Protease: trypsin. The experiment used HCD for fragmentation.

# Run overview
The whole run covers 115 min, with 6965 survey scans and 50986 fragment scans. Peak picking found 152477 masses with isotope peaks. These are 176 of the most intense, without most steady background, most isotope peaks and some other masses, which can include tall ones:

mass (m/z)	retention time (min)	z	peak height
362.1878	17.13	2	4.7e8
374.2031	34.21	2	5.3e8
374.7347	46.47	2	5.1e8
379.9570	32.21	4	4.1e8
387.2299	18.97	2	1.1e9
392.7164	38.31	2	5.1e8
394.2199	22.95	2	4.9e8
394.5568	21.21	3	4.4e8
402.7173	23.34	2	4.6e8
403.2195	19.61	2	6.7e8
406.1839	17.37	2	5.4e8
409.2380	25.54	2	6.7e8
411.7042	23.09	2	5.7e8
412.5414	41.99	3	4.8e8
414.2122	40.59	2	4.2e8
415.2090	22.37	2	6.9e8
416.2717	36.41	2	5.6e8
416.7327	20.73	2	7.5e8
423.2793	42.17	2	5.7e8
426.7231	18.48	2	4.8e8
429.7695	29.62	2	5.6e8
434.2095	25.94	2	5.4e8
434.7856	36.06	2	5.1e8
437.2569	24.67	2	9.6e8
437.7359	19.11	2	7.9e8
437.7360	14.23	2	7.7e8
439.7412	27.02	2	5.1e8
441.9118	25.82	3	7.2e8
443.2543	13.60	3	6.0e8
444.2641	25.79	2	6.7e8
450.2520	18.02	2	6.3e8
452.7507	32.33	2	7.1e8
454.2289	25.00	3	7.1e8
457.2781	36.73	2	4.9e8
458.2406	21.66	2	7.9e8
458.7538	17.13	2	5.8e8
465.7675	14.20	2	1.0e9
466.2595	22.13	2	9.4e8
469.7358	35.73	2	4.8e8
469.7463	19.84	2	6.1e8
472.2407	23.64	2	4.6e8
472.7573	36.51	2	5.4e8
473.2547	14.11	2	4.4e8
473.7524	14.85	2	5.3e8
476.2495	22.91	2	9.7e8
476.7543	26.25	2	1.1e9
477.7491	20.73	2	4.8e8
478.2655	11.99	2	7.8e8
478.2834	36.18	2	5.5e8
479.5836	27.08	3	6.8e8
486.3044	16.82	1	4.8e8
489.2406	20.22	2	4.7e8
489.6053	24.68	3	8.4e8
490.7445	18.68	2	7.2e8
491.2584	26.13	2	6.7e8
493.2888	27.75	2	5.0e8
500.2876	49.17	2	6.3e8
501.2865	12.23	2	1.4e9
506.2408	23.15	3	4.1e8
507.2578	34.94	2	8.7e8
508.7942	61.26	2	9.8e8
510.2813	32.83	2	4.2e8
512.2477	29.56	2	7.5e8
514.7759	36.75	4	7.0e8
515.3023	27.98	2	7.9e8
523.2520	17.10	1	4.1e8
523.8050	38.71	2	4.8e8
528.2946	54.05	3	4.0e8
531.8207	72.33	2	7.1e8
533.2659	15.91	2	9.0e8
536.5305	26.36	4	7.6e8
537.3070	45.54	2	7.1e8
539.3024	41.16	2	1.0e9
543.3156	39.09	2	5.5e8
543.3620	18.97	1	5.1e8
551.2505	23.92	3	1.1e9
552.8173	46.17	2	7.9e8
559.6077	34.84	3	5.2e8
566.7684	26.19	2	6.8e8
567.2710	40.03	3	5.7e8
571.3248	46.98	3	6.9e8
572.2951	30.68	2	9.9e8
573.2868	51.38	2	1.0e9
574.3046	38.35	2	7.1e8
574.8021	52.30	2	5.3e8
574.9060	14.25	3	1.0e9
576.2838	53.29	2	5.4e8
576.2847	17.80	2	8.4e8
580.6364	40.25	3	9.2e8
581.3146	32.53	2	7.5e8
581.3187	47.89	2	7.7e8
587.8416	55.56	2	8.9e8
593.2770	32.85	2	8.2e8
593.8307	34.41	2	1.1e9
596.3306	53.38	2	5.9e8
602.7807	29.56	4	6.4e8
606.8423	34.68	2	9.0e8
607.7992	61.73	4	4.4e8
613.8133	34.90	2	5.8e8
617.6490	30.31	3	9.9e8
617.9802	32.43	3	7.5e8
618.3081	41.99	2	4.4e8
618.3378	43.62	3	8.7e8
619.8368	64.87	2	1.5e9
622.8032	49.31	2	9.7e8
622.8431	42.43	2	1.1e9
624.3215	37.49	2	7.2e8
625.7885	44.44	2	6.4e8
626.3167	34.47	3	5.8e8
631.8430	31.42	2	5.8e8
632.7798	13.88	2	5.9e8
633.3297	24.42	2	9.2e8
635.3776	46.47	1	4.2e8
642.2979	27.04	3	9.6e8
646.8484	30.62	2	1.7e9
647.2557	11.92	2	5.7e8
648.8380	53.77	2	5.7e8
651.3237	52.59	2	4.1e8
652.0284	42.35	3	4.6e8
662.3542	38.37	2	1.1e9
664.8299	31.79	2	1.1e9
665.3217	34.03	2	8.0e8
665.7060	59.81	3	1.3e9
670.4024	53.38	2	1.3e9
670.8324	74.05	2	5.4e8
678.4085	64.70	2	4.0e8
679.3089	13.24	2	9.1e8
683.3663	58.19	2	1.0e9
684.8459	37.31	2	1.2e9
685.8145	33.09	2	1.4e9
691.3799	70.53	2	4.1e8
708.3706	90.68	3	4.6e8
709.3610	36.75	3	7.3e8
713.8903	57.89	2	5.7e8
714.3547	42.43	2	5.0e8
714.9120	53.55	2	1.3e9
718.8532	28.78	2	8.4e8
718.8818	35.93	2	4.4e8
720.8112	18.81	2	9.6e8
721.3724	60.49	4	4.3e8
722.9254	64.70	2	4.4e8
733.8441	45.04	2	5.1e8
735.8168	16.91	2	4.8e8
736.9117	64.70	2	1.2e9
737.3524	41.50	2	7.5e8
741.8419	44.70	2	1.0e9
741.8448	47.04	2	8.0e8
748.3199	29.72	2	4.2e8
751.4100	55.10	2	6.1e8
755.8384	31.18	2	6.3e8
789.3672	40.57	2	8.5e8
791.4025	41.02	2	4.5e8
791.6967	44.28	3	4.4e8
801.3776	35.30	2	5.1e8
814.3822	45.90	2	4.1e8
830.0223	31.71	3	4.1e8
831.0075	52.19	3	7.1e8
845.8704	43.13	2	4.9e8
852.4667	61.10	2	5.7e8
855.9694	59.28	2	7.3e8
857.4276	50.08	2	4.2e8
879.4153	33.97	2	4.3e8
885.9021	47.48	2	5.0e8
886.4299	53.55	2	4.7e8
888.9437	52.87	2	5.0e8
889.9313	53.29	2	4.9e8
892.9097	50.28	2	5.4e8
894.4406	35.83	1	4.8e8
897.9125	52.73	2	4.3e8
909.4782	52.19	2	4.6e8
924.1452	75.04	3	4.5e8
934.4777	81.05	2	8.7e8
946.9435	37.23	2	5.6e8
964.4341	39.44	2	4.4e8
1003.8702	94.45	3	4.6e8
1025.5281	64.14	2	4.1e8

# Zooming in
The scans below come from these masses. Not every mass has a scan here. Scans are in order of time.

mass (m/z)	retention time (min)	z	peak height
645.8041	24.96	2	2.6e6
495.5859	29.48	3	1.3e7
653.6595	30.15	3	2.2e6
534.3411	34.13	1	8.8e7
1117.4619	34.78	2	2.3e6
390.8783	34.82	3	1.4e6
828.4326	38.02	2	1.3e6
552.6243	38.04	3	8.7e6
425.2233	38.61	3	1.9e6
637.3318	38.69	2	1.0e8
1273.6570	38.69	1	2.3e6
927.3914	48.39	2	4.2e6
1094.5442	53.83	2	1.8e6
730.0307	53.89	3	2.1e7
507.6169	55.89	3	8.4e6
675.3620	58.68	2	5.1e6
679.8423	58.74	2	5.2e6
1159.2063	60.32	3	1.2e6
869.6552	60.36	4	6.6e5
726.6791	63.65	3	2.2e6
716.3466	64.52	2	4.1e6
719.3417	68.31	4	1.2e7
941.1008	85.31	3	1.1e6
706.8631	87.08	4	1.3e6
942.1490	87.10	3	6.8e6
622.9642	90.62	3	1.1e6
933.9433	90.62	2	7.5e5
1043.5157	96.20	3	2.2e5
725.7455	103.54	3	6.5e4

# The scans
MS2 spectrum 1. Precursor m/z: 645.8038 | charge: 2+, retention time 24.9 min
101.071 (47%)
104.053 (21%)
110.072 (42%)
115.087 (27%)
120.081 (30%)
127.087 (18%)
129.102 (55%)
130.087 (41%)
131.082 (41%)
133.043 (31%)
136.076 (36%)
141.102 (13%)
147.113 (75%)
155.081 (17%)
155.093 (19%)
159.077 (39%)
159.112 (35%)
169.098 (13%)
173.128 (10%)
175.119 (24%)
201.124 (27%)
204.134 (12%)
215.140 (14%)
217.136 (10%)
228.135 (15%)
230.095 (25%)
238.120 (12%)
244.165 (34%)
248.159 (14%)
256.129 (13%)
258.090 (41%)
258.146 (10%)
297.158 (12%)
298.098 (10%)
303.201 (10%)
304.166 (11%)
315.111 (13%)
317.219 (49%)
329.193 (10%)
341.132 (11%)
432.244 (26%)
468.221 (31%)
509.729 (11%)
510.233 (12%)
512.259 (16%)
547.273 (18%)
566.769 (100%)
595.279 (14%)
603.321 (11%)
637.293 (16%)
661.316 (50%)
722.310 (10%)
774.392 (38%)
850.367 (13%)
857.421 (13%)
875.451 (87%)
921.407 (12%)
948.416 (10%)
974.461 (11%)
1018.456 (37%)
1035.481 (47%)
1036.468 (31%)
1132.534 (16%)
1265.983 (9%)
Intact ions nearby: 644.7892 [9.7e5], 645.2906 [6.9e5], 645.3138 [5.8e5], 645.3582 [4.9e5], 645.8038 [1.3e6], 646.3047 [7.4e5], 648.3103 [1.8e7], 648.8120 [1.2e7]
ID: TGPC[Carbamidomethyl]TLNDDGLK - secure
Fragment matches: 566.769 [y10++]; 875.451 [y8]; 147.113 [y1]; 129.102 [y1-H2O]; 661.316 [y6]; 317.219 [y3]; 1035.481 [y9]; 130.087 [y1-NH3]; 131.082 [a2]; 258.090 [int PC[Carbamidomethyl]]; 159.077 [b2]; 774.392 [y7]; 1018.456 [y9-NH3]; 133.043 [immonium C(cam)]; 432.244 [y4]; 230.095 [int PC[Carbamidomethyl]-CO]; 547.273 [y5]; 127.087 [int GP-CO]; 155.081 [int GP]; 1132.534 [y10]; 637.293 [precursor-NH3++]; 228.135 [a3]; 595.279 [y11++]; 215.140 [int TL]; 256.129 [b3]; 315.111 [int GPC[Carbamidomethyl]]; 238.120 [b3-H2O]; 510.233 [y9-NH3++ M+1]; 509.729 [y9-NH3++]

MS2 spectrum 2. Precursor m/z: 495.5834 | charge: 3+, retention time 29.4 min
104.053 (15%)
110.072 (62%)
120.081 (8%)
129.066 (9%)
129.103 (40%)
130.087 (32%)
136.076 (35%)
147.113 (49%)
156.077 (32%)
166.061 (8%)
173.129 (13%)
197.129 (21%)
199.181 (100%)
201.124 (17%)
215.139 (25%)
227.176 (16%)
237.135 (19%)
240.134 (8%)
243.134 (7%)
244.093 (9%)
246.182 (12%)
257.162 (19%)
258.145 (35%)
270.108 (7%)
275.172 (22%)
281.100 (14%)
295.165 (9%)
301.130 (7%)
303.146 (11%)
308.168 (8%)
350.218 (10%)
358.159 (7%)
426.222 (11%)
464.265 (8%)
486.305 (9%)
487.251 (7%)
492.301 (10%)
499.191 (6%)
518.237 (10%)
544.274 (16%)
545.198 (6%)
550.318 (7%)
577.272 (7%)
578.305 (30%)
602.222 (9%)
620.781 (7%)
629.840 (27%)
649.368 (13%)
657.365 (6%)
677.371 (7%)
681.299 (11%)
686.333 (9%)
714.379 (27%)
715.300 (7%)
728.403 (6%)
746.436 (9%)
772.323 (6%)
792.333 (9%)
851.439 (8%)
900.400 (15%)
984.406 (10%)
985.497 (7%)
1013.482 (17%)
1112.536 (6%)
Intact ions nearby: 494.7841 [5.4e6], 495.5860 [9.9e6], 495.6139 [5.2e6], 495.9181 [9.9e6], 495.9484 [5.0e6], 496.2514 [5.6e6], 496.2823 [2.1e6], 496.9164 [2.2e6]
ID: IIEDYHGLGPDQK - secure
Fragment matches: 199.181 [a2]; 110.072 [immonium H]; 147.113 [y1]; 129.103 [y1-H2O]; 258.145 [y2-NH3]; 136.076 [immonium Y]; 130.087 [y1-NH3]; 714.379 [y7]; 215.139 [int IE-CO]; 275.172 [y2]; 257.162 [y2-H2O]; 544.274 [y5]; 227.176 [b2]; 426.222 [y8++]; 244.093 [int DQ]; 686.333 [y12++]; 851.439 [y8]; 620.781 [y11-H2O++]; 301.130 [int YH]; 243.134 [int IE]; 358.159 [int IED]; 487.251 [y4]; 270.108 [int GPD]; 657.365 [y6]; 545.198 [int EDYH]
Another precursor seems to contribute: VHINNVQYSQFH, 3+, precursor 495.91. Ions: 156.077 [y1]; 237.135 [b2]; 303.146 [y2]; 350.218 [b3]; 464.265 [b4]; 518.237 [y4]; 578.305 [b5]; 677.371 [b6]; 681.299 [y5]

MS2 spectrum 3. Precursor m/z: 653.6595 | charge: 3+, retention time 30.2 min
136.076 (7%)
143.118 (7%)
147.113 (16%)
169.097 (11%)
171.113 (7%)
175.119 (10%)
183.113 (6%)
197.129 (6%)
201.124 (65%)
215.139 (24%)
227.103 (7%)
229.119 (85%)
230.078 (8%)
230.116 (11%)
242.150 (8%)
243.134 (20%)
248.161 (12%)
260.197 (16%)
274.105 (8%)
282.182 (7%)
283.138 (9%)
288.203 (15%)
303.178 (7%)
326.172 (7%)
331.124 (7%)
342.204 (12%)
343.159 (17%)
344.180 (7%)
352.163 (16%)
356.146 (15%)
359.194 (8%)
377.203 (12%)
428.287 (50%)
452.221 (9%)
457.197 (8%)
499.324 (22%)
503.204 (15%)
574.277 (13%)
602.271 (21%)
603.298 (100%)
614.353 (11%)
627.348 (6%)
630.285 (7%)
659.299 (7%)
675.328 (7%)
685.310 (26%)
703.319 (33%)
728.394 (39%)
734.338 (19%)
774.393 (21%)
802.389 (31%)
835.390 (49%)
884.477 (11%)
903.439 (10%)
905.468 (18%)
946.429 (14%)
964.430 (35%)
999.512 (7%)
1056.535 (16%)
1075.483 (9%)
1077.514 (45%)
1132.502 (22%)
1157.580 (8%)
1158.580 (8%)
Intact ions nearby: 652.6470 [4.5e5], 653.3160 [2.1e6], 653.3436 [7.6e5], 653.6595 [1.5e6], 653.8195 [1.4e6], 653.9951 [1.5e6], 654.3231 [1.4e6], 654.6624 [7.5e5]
ID: RGEC[Carbamidomethyl]VTVTGDGVNDAPALK - secure
Fragment matches: 428.287 [y4]; 728.394 [y7]; 703.319 [b6]; 802.389 [b7]; 685.310 [b6-H2O]; 1132.502 [b11]; 499.324 [y5]; 602.271 [b5]; 774.393 [a7]; 343.159 [b6-H2O++]; 352.163 [b6++]; 1056.535 [y11]; 147.113 [y1]; 260.197 [y2]; 503.204 [b4]; 574.277 [a5]; 614.353 [y6]; 884.477 [y9]; 903.439 [b8]; 452.221 [b8++]; 1075.483 [b10]; 230.078 [int GDG]; 1158.580 [y12 M+1]; 359.194 [int TVTG]; 274.105 [int TGD]; 1157.580 [y12]; 675.328 [a6]; 331.124 [int TGDG]; 999.512 [y10]; 282.182 [int PAL]

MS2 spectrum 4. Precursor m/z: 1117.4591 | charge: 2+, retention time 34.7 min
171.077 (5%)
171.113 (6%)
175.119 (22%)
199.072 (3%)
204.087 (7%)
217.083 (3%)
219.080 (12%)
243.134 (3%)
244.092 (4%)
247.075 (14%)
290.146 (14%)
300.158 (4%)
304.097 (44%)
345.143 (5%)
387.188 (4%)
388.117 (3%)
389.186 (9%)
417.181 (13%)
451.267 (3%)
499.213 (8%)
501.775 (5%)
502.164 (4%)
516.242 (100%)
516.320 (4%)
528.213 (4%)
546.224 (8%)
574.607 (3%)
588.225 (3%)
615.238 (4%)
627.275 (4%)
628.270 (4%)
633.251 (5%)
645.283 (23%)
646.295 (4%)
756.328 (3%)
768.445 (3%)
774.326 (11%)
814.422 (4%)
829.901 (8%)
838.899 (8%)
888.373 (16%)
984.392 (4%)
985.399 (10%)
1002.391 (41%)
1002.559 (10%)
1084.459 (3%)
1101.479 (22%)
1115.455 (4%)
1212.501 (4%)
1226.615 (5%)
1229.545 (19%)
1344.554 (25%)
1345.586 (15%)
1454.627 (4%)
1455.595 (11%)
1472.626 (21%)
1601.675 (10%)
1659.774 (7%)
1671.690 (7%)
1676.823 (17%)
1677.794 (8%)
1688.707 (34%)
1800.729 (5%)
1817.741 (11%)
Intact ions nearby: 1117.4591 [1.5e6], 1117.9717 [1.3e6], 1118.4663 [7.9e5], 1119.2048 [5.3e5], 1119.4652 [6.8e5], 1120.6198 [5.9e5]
ID: DMGLESEQDQVNNEEPEDR - secure
Fragment matches: 516.242 [y4]; 304.097 [b3]; 1688.707 [y14]; 645.283 [y5]; 175.119 [y1]; 1101.479 [y9]; 1472.626 [y12]; 1229.545 [y10]; 888.373 [y7]; 247.075 [b2]; 290.146 [y2]; 417.181 [b4]; 219.080 [a2]; 774.326 [y6]; 1817.741 [y15]; 1455.595 [y12-NH3]; 1601.675 [y13]; 389.186 [a4]; 546.224 [b5]; 499.213 [y4-NH3]; 171.113 [int GL]; 1800.729 [y15-NH3]; 345.143 [int SEQ]; 633.251 [b6]; 244.092 [int QD]; 528.213 [b5-H2O]; 300.158 [int GLE]; 627.275 [y5-H2O]; 1454.627 [y12-H2O]; 387.188 [int GLES]; 199.072 [int ES-H2O]; 217.083 [int ES]; 1084.459 [y9-NH3]; 243.134 [int LE]

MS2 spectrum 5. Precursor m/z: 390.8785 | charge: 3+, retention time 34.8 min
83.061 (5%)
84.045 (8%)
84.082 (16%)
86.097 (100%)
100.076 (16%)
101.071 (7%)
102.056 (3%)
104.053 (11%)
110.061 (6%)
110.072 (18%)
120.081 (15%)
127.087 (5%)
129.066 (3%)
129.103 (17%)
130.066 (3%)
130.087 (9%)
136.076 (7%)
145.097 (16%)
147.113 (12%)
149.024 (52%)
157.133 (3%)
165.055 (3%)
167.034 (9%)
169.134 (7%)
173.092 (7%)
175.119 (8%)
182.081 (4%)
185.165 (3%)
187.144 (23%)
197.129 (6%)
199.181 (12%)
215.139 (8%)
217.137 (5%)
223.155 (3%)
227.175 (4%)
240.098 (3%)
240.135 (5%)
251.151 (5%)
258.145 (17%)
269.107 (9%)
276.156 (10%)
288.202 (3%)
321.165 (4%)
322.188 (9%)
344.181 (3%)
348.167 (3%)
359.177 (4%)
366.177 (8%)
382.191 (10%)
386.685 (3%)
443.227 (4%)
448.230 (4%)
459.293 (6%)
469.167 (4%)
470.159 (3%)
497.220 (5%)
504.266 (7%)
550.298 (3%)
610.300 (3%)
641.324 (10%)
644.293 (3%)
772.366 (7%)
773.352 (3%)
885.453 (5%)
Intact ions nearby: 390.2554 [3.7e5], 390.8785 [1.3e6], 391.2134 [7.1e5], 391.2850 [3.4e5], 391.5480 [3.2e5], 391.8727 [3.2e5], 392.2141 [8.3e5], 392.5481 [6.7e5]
ID: ATLLMHLDEK - secure
Fragment matches: 86.097 [immonium L/I]; 187.144 [int TL-CO]; 110.072 [immonium H]; 129.103 [y1-H2O]; 258.145 [y2-H2O]; 84.082 [immonium K-NH3]; 145.097 [a2]; 199.181 [int LL-CO]; 147.113 [y1]; 104.053 [immonium M]; 276.156 [y2]; 641.324 [y5]; 382.191 [int LMH]; 269.107 [int MH]; 130.087 [y1-NH3]; 366.177 [int HLD]; 84.045 [immonium E-H2O]; 215.139 [int TL]; 772.366 [y6]; 504.266 [y4]; 173.092 [b2]; 197.129 [int TL-H2O]; 497.220 [int MHLD]; 885.453 [y7]; 251.151 [int HL]; 443.227 [y7++]; 227.175 [int LL]; 321.165 [y5++]; 102.056 [immonium E]; 223.155 [int HL-CO]; 386.685 [y6++]; 130.066 [y2-NH3++]; 550.298 [y9++]

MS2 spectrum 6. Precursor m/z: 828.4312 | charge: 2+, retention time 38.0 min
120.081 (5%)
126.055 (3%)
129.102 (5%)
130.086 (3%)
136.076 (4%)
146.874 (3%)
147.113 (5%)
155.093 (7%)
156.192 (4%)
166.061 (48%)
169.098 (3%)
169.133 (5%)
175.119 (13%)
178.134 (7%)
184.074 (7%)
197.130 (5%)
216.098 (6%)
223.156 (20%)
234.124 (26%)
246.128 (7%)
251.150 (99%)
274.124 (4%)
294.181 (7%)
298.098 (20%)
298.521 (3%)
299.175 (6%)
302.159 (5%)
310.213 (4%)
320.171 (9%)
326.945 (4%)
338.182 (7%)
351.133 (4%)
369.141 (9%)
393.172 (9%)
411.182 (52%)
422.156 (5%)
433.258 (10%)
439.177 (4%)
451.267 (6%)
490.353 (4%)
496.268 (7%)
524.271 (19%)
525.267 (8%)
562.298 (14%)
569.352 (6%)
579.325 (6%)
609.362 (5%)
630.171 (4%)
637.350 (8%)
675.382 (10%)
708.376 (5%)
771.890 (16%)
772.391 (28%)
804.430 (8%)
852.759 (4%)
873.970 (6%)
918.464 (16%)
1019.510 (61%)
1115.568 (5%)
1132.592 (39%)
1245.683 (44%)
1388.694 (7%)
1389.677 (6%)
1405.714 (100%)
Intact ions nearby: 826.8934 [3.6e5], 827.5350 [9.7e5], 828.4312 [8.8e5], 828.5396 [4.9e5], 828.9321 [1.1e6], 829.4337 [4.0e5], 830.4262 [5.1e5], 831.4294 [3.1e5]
ID: IHC[Carbamidomethyl]LITNEISNSVR - secure
Fragment matches: 1405.714 [y12]; 251.150 [b2]; 1019.510 [y9]; 411.182 [b3]; 1245.683 [y11]; 1132.592 [y10]; 772.391 [y13++ M+1]; 223.156 [a2]; 298.098 [int HC[Carbamidomethyl]]; 524.271 [b4]; 771.890 [y13++]; 918.464 [y8]; 562.298 [y5]; 175.119 [y1]; 675.382 [y6]; 393.172 [b3-H2O]; 804.430 [y7]; 637.350 [b5]; 496.268 [a4]; 1388.694 [y12-NH3]; 246.128 [int C[Carbamidomethyl]L-CO]; 216.098 [int TN]; 1115.568 [y10-NH3]; 274.124 [int C[Carbamidomethyl]L]

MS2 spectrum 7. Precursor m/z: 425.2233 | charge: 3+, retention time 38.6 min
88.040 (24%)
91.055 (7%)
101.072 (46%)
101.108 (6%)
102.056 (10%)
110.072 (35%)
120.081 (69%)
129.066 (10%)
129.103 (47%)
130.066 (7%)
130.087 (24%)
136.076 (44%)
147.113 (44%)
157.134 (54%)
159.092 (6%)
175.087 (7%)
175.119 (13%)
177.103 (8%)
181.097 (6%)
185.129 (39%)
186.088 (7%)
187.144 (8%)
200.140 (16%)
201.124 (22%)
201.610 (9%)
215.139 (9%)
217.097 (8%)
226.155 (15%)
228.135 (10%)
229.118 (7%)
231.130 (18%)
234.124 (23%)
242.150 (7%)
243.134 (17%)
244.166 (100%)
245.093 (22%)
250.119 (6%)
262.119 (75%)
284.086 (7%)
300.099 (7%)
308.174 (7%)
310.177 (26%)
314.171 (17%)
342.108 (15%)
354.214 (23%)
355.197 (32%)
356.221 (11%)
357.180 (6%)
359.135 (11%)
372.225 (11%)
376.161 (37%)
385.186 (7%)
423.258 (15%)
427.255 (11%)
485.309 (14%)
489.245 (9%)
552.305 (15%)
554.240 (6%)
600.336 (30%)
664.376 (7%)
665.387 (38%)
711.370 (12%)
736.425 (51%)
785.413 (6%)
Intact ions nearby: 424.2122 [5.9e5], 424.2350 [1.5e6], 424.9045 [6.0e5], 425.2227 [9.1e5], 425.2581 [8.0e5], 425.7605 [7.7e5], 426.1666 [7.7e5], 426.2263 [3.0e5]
ID: NFNIGQDIQPK - secure
Fragment matches: 244.166 [y2]; 262.119 [b2]; 120.081 [immonium F]; 129.103 [y1-H2O]; 101.072 [immonium Q]; 147.113 [y1]; 376.161 [b3]; 355.197 [y3-NH3]; 600.336 [y5]; 130.087 [y1-NH3]; 88.040 [immonium D]; 354.214 [y3-H2O]; 234.124 [a2]; 245.093 [b2-NH3]; 226.155 [y2-H2O]; 485.309 [y4]; 711.370 [y6-NH3]; 372.225 [y3]; 359.135 [b3-NH3]; 489.245 [b4]; 357.180 [int QDI]; 785.413 [y7]; 101.108 [immonium K]

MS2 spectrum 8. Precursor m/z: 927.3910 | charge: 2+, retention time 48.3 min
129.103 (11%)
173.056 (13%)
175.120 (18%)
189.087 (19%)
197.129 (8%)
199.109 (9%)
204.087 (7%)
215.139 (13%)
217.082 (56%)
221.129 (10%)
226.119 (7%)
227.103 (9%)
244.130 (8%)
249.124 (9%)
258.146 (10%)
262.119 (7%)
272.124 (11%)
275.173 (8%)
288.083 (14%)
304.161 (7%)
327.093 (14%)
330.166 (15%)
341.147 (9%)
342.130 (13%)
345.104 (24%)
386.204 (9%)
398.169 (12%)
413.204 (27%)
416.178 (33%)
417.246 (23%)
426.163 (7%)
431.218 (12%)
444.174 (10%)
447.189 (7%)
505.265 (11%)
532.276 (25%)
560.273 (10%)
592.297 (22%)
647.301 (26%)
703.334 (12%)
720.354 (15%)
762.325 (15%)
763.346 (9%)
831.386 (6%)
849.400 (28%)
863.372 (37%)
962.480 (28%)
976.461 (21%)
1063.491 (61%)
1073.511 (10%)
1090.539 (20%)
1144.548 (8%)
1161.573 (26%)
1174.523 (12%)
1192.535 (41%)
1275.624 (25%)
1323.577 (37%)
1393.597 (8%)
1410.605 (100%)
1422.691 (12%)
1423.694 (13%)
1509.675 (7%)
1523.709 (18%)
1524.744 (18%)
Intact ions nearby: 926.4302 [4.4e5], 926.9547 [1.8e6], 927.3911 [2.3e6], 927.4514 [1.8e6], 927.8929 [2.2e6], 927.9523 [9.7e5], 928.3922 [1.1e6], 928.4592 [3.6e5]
ID: GDDGVSMESLTDDDIER - secure
Fragment matches: 1410.605 [y12]; 1063.491 [y9]; 1192.535 [y10]; 863.372 [y7]; 1323.577 [y11]; 416.178 [a5]; 647.301 [y5]; 532.276 [y4]; 345.104 [b4]; 417.246 [y3]; 976.461 [y8]; 175.120 [y1]; 762.325 [y6]; 327.093 [b4-H2O]; 288.083 [b3]; 215.139 [int LT]; 173.056 [b2]; 1174.523 [y10-H2O]; 272.124 [int DGV]; 444.174 [b5]; 197.129 [int LT-H2O]; 244.130 [int GVS]; 226.119 [int GVS-H2O]; 426.163 [b5-H2O]; 304.161 [y2]; 447.189 [int VSME]; 1509.675 [y13]
Another precursor seems to contribute: SEITFNAQLEQSTEQK, 2+, precursor 926.95. Ions: 217.082 [b2]; 275.173 [y2]; 330.166 [b3]; 431.218 [b4]; 505.265 [y4]; 592.297 [y5]; 720.354 [y6]; 849.400 [y7]; 962.480 [y8]; 1090.539 [y9]; 1161.573 [y10]; 1275.624 [y11]; 1422.691 [y12]

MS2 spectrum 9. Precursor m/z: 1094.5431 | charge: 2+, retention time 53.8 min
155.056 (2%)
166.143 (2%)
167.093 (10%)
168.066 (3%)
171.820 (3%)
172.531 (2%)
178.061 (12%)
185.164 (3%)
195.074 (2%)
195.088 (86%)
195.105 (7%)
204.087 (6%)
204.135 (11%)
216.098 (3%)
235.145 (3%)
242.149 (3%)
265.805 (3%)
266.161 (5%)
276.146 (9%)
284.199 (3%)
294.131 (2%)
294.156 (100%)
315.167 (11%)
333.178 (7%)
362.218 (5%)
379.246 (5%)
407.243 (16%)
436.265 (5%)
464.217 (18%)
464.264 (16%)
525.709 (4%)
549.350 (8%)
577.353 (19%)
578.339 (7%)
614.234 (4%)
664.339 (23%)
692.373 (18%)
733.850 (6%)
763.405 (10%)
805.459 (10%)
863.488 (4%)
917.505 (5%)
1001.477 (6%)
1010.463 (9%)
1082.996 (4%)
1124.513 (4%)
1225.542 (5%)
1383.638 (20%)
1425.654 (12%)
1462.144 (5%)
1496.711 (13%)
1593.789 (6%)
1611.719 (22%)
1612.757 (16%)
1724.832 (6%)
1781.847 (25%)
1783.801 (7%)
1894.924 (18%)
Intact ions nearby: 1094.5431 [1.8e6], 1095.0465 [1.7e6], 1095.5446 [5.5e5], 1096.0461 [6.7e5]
ID: GHVIGIDLGTTNSC[Carbamidomethyl]VSIMEGK - secure
Fragment matches: 294.156 [b3]; 195.088 [b2]; 1781.847 [y17]; 664.339 [y6]; 1611.719 [y15]; 1383.638 [y13]; 577.353 [b6]; 464.217 [y4]; 692.373 [b7]; 1894.924 [y18]; 464.264 [b5]; 407.243 [b4]; 1496.711 [y14]; 1425.654 [b14]; 315.167 [y3-H2O]; 204.135 [y2]; 167.093 [a2]; 763.405 [y7]; 805.459 [b8]; 1010.463 [y9]; 276.146 [b3-H2O]; 549.350 [a6]; 333.178 [y3]; 1593.789 [b16-H2O]; 1225.542 [y11]; 436.265 [a5]; 266.161 [a3]; 379.246 [a4]; 1124.513 [y10]; 216.098 [int TN]; 284.199 [int IGI]

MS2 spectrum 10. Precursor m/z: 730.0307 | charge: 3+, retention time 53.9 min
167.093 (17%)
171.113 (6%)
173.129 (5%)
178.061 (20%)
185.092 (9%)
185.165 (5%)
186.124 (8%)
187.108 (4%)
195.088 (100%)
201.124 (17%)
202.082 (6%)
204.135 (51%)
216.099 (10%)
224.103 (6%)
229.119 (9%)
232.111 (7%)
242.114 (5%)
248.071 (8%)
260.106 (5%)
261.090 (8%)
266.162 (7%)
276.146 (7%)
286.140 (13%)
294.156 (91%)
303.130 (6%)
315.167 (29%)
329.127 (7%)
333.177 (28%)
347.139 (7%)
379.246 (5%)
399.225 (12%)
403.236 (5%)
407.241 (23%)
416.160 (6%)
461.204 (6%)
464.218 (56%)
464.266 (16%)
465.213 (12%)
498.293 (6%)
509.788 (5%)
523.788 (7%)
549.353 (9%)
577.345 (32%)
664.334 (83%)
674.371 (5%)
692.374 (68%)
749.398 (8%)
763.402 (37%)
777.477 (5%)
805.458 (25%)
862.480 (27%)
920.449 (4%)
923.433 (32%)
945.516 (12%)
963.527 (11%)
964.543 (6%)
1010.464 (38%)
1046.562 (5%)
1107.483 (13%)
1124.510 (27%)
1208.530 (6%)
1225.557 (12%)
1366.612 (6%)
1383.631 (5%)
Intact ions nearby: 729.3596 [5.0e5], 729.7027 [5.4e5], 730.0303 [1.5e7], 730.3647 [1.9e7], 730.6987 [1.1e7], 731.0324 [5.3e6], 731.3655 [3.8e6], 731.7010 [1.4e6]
Same neutral mass as scan 9, at another charge and at about the same time. Shared peaks include scan 9's y3, y4, y6, y7, y9, y10, y11 and y13.
ID: GHVIGIDLGTTNSC[Carbamidomethyl]VSIMEGK - secure
Fragment matches: 195.088 [b2]; 294.156 [b3]; 664.334 [y6]; 692.374 [b7]; 464.218 [y4]; 204.135 [y2]; 1010.464 [y9]; 763.402 [y7]; 923.433 [y8]; 577.345 [b6]; 315.167 [y3-H2O]; 333.177 [y3]; 1124.510 [y10]; 862.480 [b9]; 805.458 [b8]; 407.241 [b4]; 201.124 [int SI]; 167.093 [y3++]; 464.266 [b5]; 286.140 [int GID]; 1107.483 [y10-NH3]; 945.516 [b10-H2O]; 1225.557 [y11]; 399.225 [int IGID]; 963.527 [b10]; 216.099 [int TN]; 229.119 [int ID]; 549.353 [a6]; 186.124 [y2-H2O]; 261.090 [int ME]; 248.071 [int SC[Carbamidomethyl]]; 276.146 [b3-H2O]; 523.788 [b11-H2O++]; 329.127 [int SC[Carbamidomethyl]V-H2O]; 232.111 [int C[Carbamidomethyl]V-CO]; 347.139 [int SC[Carbamidomethyl]V]; 266.162 [a3]; 461.204 [int SIME]; 202.082 [int NS]; 303.130 [int TNS]; 171.113 [int IG]; 1208.530 [y11-NH3]; 1366.612 [y13-NH3]; 1046.562 [b11-H2O]; 379.246 [a4]; 173.129 [int SI-CO]; 260.106 [int C[Carbamidomethyl]V]; 1383.631 [y13]; 403.236 [b8++]; 187.108 [y2-NH3]

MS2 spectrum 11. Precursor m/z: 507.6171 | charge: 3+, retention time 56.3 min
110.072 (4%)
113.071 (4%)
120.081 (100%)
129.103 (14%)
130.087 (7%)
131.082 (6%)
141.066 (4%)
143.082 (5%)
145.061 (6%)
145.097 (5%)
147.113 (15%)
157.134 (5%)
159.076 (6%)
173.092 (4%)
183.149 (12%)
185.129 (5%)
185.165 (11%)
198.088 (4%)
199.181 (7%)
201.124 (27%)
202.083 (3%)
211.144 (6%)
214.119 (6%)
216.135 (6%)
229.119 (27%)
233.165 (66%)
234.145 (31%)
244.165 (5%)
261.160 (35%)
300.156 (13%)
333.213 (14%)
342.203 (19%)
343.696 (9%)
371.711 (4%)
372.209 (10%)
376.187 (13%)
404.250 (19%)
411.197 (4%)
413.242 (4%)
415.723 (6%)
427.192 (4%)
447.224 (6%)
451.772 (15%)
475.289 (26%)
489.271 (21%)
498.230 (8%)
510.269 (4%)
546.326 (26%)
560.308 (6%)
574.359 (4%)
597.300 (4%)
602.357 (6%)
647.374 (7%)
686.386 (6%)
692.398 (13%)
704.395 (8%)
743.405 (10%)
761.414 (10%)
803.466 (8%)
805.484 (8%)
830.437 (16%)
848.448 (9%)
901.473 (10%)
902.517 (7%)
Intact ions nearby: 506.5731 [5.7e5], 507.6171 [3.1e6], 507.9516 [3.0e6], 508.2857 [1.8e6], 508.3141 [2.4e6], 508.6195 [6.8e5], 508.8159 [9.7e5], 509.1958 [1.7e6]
ID: FLIDLASGGTAAAVSK - secure
Fragment matches: 120.081 [immonium F]; 233.165 [a2]; 261.160 [b2]; 234.145 [y2]; 201.124 [int ID-CO]; 229.119 [int ID]; 475.289 [y5]; 546.326 [y6]; 489.271 [b4]; 404.250 [y4]; 342.203 [int LID]; 830.437 [y10-H2O]; 147.113 [y1]; 333.213 [y3]; 129.103 [y1-H2O]; 300.156 [int DLA]; 743.405 [y9-H2O]; 761.414 [y9]; 901.473 [y11-H2O]; 372.209 [y9-H2O++]; 848.448 [y10]; 343.696 [y8-H2O++]; 704.395 [y8]; 647.374 [y7]; 130.087 [y1-NH3]; 145.061 [int SG]; 216.135 [y2-H2O]; 131.082 [int AS-CO]; 415.723 [y10-H2O++]; 159.076 [int AS]; 602.357 [b5]; 686.386 [y8-H2O]; 214.119 [int AAA]; 157.134 [int LA-CO]; 143.082 [int AA]; 185.129 [int LA]; 145.097 [int TA-CO]; 141.066 [int AS-H2O]; 173.092 [int TA]; 574.359 [a5]; 413.242 [int IDLA]; 202.083 [int SGG]

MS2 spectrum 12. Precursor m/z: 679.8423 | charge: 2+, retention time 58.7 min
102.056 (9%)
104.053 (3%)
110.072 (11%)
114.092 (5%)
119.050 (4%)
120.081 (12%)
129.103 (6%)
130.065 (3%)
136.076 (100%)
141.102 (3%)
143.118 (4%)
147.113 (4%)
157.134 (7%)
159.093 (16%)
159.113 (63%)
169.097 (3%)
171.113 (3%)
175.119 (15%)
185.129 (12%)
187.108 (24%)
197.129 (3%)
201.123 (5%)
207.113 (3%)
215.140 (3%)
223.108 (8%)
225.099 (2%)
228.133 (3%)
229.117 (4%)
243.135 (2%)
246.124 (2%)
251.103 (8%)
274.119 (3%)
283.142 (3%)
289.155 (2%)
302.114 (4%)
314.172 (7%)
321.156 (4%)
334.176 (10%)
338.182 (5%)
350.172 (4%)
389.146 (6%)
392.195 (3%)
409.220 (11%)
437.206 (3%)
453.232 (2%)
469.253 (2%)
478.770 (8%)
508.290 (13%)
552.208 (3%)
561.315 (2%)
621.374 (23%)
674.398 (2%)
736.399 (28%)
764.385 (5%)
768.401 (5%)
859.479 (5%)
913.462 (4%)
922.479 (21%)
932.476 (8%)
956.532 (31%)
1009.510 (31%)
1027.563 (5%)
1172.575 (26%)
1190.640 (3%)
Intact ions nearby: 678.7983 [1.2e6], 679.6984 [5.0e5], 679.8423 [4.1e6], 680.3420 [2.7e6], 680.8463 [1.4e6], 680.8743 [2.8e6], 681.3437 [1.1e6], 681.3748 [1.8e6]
ID: SVYSWDIVAYR - secure
Fragment matches: 136.076 [immonium Y]; 159.113 [a2]; 1009.510 [y8]; 736.399 [y6]; 1172.575 [y9]; 187.108 [b2]; 621.374 [y5]; 922.479 [y7]; 159.093 [immonium W]; 175.119 [y1]; 508.290 [y4]; 409.220 [y3]; 334.176 [int VAY]; 251.103 [int YS]; 223.108 [int YS-CO]; 389.146 [int SWD]; 201.123 [int DI-CO]; 338.182 [y2]; 302.114 [int WD]; 350.172 [b3]; 229.117 [int DI]; 321.156 [y2-NH3]; 143.118 [int VA-CO]; 171.113 [int VA]; 169.097 [b2-H2O]; 274.119 [int SW]; 552.208 [int YSWD]; 392.195 [y3-NH3]; 437.206 [b4]; 246.124 [int SW-CO]; 453.232 [y7-NH3++]

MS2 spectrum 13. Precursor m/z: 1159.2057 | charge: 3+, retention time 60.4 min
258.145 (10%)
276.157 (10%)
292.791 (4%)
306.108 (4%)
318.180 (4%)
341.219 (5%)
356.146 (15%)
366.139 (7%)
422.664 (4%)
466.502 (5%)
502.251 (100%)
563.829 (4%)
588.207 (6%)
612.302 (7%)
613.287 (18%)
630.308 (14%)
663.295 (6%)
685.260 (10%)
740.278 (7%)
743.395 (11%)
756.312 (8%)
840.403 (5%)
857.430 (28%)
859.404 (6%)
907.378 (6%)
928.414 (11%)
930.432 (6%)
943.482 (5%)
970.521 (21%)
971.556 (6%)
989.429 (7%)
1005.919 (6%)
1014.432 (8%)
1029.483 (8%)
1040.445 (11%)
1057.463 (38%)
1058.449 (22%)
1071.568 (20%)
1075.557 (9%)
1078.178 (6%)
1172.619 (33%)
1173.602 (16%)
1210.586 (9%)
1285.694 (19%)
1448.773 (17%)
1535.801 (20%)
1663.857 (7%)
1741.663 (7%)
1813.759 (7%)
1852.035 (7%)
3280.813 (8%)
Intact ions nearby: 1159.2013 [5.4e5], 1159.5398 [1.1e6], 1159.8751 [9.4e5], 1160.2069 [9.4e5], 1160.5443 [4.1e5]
ID: FGLTEDQHEPPC[Carbamidomethyl]TNDAQSYLTTINLQPEEK - secure
Fragment matches: 502.251 [y4]; 1057.463 [b9]; 1172.619 [y10]; 857.430 [y7]; 970.521 [y8]; 1071.568 [y9]; 1535.801 [y13]; 1285.694 [y11]; 613.287 [y5-NH3]; 1448.773 [y12]; 356.146 [int PEE]; 630.308 [y5]; 928.414 [b8]; 743.395 [y6]; 1040.445 [b9-NH3]; 276.157 [y2]; 685.260 [int PPC[Carbamidomethyl]TND]; 258.145 [y2-H2O]; 1014.432 [b18++]; 1663.857 [y14]; 612.302 [y5-H2O]; 588.207 [int PC[Carbamidomethyl]TND]; 1005.919 [b18-NH3++]; 663.295 [b6]; 341.219 [int INL]; 840.403 [y7-NH3]; 318.180 [b3]

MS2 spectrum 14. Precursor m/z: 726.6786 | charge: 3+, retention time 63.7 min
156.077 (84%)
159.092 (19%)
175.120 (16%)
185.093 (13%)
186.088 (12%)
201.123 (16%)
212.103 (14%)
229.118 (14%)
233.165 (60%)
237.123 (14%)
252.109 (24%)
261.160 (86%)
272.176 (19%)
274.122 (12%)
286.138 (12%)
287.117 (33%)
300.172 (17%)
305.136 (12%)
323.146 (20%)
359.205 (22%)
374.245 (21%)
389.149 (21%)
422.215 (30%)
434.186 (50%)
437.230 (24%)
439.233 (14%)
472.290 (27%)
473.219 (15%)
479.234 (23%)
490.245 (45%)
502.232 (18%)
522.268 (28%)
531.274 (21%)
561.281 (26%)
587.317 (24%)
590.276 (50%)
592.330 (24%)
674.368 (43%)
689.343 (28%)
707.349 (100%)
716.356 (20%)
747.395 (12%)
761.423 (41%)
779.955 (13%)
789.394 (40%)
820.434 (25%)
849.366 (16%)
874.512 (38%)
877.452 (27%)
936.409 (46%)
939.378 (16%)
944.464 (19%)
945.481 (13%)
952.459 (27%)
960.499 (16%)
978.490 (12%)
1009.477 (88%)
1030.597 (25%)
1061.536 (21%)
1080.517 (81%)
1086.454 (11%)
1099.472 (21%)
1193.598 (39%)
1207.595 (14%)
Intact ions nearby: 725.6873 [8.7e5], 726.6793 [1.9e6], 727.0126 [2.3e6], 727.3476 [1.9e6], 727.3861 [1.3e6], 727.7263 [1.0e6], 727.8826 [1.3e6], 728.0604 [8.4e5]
ID: HNAVGIDLGTTYSC[Carbamidomethyl]VGVFMH - secure
Fragment matches: 707.349 [b7]; 156.077 [y1]; 590.276 [y5]; 434.186 [y3]; 936.409 [y8]; 287.117 [y2]; 422.215 [b4]; 689.343 [y6]; 877.452 [b9]; 820.434 [b8]; 252.109 [b2]; 479.234 [b5]; 531.274 [b11-H2O++]; 1099.472 [y9]; 1061.536 [b11-H2O]; 323.146 [b3]; 849.366 [y7]; 960.499 [b10-H2O]; 439.233 [b9++]; 286.138 [int GID]; 305.136 [b3-H2O]

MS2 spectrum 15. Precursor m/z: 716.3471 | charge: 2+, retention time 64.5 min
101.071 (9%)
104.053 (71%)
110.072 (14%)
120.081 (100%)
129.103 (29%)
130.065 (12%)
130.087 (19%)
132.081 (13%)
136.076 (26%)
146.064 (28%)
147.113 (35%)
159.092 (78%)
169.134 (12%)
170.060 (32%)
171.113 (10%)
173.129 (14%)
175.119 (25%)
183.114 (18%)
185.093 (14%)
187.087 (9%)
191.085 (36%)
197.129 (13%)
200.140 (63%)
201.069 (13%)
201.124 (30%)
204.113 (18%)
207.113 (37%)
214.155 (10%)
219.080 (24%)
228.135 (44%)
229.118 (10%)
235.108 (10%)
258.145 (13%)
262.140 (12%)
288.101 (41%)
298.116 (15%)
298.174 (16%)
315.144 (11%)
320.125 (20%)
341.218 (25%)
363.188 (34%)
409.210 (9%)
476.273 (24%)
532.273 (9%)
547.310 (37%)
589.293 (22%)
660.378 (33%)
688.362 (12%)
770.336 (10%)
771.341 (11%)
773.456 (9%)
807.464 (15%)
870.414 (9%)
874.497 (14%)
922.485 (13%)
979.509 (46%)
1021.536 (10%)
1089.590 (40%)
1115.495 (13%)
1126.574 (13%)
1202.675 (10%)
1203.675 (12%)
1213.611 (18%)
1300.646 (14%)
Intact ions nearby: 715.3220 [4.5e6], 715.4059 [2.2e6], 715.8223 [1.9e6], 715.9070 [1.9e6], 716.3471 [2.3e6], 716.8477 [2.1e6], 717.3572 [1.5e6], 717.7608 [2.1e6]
ID: MSSFGDFIALSEK - secure
Fragment matches: 120.081 [immonium F]; 104.053 [immonium M]; 979.509 [y9]; 288.101 [b3-H2O]; 547.310 [y5]; 191.085 [a2]; 147.113 [y1]; 363.188 [y3]; 129.103 [y1-H2O]; 476.273 [y4]; 219.080 [b2]; 320.125 [int FGD]; 130.087 [y1-NH3]; 1213.611 [y11]; 807.464 [y7]; 1300.646 [y12]; 201.069 [b2-H2O]; 1126.574 [y10]; 258.145 [y2-H2O]; 922.485 [y8]

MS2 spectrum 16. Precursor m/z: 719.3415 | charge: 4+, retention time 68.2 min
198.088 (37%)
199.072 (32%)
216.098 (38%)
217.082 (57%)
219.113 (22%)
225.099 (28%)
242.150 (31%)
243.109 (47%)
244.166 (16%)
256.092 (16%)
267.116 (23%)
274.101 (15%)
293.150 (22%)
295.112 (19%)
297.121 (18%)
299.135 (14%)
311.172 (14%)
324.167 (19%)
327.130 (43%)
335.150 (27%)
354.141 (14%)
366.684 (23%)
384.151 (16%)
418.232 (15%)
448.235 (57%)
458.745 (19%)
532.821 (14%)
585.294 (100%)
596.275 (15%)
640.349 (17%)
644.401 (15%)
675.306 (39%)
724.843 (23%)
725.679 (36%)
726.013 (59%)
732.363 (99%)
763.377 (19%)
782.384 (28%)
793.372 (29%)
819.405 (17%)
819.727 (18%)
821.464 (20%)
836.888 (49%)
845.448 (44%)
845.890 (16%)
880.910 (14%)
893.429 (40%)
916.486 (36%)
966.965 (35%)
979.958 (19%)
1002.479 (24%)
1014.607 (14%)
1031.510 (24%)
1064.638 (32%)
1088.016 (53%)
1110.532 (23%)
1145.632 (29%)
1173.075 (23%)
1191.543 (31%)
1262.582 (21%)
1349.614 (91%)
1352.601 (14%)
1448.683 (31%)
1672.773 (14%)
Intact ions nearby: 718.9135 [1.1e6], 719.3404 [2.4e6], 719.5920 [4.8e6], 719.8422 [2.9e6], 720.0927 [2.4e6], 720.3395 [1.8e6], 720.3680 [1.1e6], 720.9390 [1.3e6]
ID: GASEGQGLGNAFLSHVSAC[Carbamidomethyl]DALFHLC[Carbamidomethyl]R - secure
Fragment matches: 585.294 [y4]; 732.363 [y5]; 1349.614 [y11]; 726.013 [y19+++ M+1]; 217.082 [int SE]; 448.235 [y3]; 1088.016 [y19++]; 836.888 [y14++]; 243.109 [int GQG]; 845.448 [y6]; 327.130 [b4-H2O]; 893.429 [y15++]; 675.306 [y11++]; 216.098 [b3]; 198.088 [b3-H2O]; 725.679 [y19+++]; 916.486 [y7]; 966.965 [y16++]; 199.072 [int SE-H2O]; 1191.543 [y9]; 1448.683 [y12]; 793.372 [y13++]; 225.099 [int SH]; 782.384 [y21+++]; 335.150 [y2]; 1031.510 [y8]; 1002.479 [y17++]; 724.843 [y12++]; 1173.075 [y21++]; 366.684 [y5++]; 293.150 [y4++]; 219.113 [int AF]; 1262.582 [y10]; 458.745 [y7++]; 763.377 [b16++]; 324.167 [int SHV]; 384.151 [b5-H2O]; 596.275 [y9++]; 1672.773 [y14]

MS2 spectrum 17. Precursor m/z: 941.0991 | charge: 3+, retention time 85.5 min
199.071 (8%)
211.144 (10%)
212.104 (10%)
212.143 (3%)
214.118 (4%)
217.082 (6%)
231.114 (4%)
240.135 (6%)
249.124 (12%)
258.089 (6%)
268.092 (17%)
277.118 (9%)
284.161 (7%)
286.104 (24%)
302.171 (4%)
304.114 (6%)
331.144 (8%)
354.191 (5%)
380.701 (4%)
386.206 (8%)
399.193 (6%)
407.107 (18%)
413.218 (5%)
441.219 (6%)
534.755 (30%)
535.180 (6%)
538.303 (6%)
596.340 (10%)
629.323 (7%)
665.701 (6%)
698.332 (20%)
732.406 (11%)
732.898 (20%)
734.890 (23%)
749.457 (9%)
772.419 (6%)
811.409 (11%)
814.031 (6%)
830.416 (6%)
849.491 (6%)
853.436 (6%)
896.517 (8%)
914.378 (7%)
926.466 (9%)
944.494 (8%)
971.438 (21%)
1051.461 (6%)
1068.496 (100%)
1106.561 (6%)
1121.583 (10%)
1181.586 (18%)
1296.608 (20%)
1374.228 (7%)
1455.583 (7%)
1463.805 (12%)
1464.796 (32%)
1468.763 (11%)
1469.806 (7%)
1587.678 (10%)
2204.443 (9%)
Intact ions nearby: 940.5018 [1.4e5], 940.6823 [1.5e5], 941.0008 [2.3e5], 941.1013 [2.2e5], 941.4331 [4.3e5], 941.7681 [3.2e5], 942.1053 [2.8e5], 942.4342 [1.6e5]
ID: EFAPIASNIYQC[Carbamidomethyl]MDLPC[Carbamidomethyl]LC[Carbamidomethyl]SYLR - secure
Fragment matches: 1068.496 [y8]; 534.755 [y8++]; 971.438 [y7]; 698.332 [y5]; 1296.608 [y10]; 1181.586 [y9]; 407.107 [int C[Carbamidomethyl]MD]; 249.124 [a2]; 811.409 [y6]; 596.340 [int PIASNI]; 211.144 [int PI]; 1587.678 [y12]; 926.466 [b9-NH3]; 277.118 [b2]; 386.206 [int IASN]; 629.323 [b6]; 1051.461 [y8-NH3]; 1106.561 [b10]; 830.416 [b8]; 538.303 [y4]; 258.089 [int PC[Carbamidomethyl]]

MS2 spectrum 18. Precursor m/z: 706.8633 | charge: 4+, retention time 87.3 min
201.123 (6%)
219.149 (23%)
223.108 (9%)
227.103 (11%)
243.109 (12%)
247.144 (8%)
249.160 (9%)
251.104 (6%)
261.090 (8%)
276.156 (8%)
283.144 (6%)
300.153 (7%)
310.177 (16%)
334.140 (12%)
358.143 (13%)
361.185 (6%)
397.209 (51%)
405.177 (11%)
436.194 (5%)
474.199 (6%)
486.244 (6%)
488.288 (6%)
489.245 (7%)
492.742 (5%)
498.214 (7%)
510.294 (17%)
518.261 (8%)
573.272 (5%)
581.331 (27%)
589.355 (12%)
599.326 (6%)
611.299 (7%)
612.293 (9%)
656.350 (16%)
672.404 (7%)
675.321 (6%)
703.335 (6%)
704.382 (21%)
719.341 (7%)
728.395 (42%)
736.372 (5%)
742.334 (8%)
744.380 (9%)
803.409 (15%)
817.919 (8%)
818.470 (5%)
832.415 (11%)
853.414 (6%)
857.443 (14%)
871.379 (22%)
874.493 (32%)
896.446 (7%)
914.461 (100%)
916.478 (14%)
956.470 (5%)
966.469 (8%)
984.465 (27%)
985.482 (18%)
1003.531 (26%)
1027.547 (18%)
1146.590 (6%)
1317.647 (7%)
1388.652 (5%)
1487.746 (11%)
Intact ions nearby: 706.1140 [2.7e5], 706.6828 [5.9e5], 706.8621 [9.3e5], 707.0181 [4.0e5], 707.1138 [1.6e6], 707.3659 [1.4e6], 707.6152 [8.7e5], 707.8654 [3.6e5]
ID: VFNQTEIKPEMIGFYLGEFAISYK - secure
Fragment matches: 914.461 [y8]; 397.209 [y3]; 728.395 [y6]; 581.331 [y5]; 219.149 [a2]; 1027.547 [y9]; 510.294 [y4]; 310.177 [y2]; 857.443 [y7]; 358.143 [int PEM]; 334.140 [int GEF]; 243.109 [int NQ]; 227.103 [int PE]; 405.177 [int GEFA]; 832.415 [b7]; 1487.746 [b13]; 223.108 [int SY-CO]; 744.380 [b13++]; 247.144 [b2]; 817.919 [b14++]; 261.090 [int EM]; 719.341 [b6]; 896.446 [y8-H2O]; 1317.647 [b11]; 300.153 [int LGE]; 489.245 [b4]; 201.123 [int IS]; 361.185 [b3]; 675.321 [int PEMIGF]; 251.104 [int SY]; 573.272 [b5-NH3]

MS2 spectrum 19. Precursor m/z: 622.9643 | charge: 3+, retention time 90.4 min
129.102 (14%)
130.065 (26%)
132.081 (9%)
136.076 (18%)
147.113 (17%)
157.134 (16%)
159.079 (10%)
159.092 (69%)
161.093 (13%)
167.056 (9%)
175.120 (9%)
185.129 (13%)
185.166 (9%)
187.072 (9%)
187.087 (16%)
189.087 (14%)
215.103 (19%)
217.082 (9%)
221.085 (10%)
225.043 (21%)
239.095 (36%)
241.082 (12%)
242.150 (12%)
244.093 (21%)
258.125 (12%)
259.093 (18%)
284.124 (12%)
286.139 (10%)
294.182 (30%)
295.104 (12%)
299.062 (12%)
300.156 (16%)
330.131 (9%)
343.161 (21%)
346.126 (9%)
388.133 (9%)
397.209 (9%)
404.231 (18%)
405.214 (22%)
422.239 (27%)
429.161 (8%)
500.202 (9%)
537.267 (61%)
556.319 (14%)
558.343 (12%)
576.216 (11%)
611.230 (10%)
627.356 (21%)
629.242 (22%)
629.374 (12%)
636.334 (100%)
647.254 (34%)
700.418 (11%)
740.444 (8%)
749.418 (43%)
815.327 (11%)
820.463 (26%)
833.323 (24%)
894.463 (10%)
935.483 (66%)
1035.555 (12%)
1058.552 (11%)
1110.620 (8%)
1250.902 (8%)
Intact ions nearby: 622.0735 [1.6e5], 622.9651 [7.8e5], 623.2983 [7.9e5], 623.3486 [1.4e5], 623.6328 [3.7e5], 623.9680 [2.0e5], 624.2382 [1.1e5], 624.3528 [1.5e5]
ID: TSEEEAWVDAIVDQFK - secure
Fragment matches: 636.334 [y5]; 159.092 [immonium W]; 935.483 [y8]; 537.267 [y4]; 749.418 [y6]; 647.254 [b6]; 294.182 [y2]; 422.239 [y3]; 820.463 [y7]; 833.323 [b7]; 405.214 [y3-NH3]; 629.242 [b6-H2O]; 244.093 [int DQ]; 343.161 [int VDQ]; 215.103 [int VD]; 404.231 [y3-H2O]; 259.093 [int EE]; 147.113 [y1]; 300.156 [int DAI]; 189.087 [b2]; 129.102 [y1-H2O]; 161.093 [a2]; 258.125 [int AW]; 241.082 [int EE-H2O]; 576.216 [b5]; 815.327 [b7-H2O]; 286.139 [int VDA]; 187.072 [int DA]; 388.133 [int EEE]; 330.131 [int EEA]; 217.082 [int SE]; 346.126 [int SEE]; 429.161 [b4-H2O]
Another precursor seems to contribute: ALIQQNPEMLAAVLQQLAAVNPR, 4+, precursor 622.85. Ions: 175.120 [y1]; 185.129 [b2]; 556.319 [y5]; 627.356 [y6]; 740.444 [y7]; 894.463 [b8]

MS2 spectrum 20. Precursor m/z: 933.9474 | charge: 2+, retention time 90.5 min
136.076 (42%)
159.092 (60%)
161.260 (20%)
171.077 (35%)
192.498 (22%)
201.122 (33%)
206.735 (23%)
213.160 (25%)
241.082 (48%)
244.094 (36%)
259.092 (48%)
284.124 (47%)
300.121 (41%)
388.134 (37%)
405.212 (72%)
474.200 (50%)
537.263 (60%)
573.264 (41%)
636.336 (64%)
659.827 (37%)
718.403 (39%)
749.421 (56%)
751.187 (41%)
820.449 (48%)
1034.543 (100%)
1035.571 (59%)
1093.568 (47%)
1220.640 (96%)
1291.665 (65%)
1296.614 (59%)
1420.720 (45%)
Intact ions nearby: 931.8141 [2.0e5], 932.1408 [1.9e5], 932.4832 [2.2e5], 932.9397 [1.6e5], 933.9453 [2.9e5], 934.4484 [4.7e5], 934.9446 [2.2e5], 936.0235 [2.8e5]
Same neutral mass as scan 19, in a different charge state and at about the same time. The peaks in common include scan 19's y4, y5, y6 and y7.
ID: TSEEEAWVDAIVDQFK - secure
Fragment matches: 1034.543 [y9]; 1220.640 [y10]; 405.212 [y3-NH3]; 1291.665 [y11]; 636.336 [y5]; 159.092 [immonium W]; 537.263 [y4]; 749.421 [y6]; 820.449 [y7]; 259.092 [int EE]; 241.082 [int EE-H2O]; 1420.720 [y12]; 300.121 [b3-H2O]; 388.134 [int EEE]; 244.094 [int DQ]; 171.077 [b2-H2O]; 213.160 [int IV]

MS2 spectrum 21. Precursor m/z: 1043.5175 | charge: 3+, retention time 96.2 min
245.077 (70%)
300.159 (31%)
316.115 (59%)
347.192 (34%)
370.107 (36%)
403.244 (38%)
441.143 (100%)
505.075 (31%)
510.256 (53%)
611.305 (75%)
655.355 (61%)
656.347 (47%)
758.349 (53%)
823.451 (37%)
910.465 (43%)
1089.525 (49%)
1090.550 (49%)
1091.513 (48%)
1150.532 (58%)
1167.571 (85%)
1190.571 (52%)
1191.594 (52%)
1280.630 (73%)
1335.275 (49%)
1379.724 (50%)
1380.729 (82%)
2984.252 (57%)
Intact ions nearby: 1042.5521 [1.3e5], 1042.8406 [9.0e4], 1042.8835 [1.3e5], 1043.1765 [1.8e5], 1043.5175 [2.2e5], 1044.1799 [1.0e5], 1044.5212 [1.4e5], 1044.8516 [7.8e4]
ID: SGATQQNATTTTEDELVVIEQWLTYAEK via the M+2 peak - probable
Fragment matches: 1167.571 [y9]; 1380.729 [y11 M+1]; 611.305 [y5]; 1150.532 [y9-NH3]; 510.256 [y4]; 758.349 [b8]; 1379.724 [y11]; 910.465 [y7]; 347.192 [y3]

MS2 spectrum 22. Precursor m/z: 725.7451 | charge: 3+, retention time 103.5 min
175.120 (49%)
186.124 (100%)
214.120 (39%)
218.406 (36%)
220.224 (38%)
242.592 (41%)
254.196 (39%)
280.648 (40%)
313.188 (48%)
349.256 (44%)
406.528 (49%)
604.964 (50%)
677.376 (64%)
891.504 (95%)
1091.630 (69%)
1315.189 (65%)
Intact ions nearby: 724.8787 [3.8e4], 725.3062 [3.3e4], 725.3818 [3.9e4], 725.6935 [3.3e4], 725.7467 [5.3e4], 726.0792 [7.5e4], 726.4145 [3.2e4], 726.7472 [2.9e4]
ID: NVLTPEIAFVSLTLFNQLR - probable
Fragment matches: 186.124 [a2]; 891.504 [y7]; 1091.630 [y9]; 677.376 [y5]; 175.120 [y1]; 214.120 [b2]

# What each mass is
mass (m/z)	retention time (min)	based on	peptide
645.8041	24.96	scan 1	TGPC[Carbamidomethyl]TLNDDGLK
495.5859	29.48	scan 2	IIEDYHGLGPDQK
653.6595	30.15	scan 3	RGEC[Carbamidomethyl]VTVTGDGVNDAPALK
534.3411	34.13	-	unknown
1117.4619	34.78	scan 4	DMGLESEQDQVNNEEPEDR
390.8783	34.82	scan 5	ATLLMHLDEK
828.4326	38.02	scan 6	IHC[Carbamidomethyl]LITNEISNSVR
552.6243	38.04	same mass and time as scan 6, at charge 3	IHC[Carbamidomethyl]LITNEISNSVR
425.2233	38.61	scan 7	NFNIGQDIQPK
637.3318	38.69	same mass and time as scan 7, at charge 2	NFNIGQDIQPK
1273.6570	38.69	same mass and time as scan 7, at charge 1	NFNIGQDIQPK
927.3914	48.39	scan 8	GDDGVSMESLTDDDIER
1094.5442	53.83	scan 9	GHVIGIDLGTTNSC[Carbamidomethyl]VSIMEGK
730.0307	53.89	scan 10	GHVIGIDLGTTNSC[Carbamidomethyl]VSIMEGK
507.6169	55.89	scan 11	FLIDLASGGTAAAVSK
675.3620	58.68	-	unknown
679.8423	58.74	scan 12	SVYSWDIVAYR
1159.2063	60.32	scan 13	FGLTEDQHEPPC[Carbamidomethyl]TNDAQSYLTTINLQPEEK
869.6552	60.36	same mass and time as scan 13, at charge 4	FGLTEDQHEPPC[Carbamidomethyl]TNDAQSYLTTINLQPEEK
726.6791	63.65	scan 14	HNAVGIDLGTTYSC[Carbamidomethyl]VGVFMH
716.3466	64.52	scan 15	MSSFGDFIALSEK
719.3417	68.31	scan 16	GASEGQGLGNAFLSHVSAC[Carbamidomethyl]DALFHLC[Carbamidomethyl]R
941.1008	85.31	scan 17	EFAPIASNIYQC[Carbamidomethyl]MDLPC[Carbamidomethyl]LC[Carbamidomethyl]SYLR
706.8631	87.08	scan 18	VFNQTEIKPEMIGFYLGEFAISYK
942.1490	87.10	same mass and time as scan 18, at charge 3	VFNQTEIKPEMIGFYLGEFAISYK
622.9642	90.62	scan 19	TSEEEAWVDAIVDQFK
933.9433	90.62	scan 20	TSEEEAWVDAIVDQFK
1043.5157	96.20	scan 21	SGATQQNATTTTEDELVVIEQWLTYAEK via the M+2 peak
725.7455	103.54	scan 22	NVLTPEIAFVSLTLFNQLR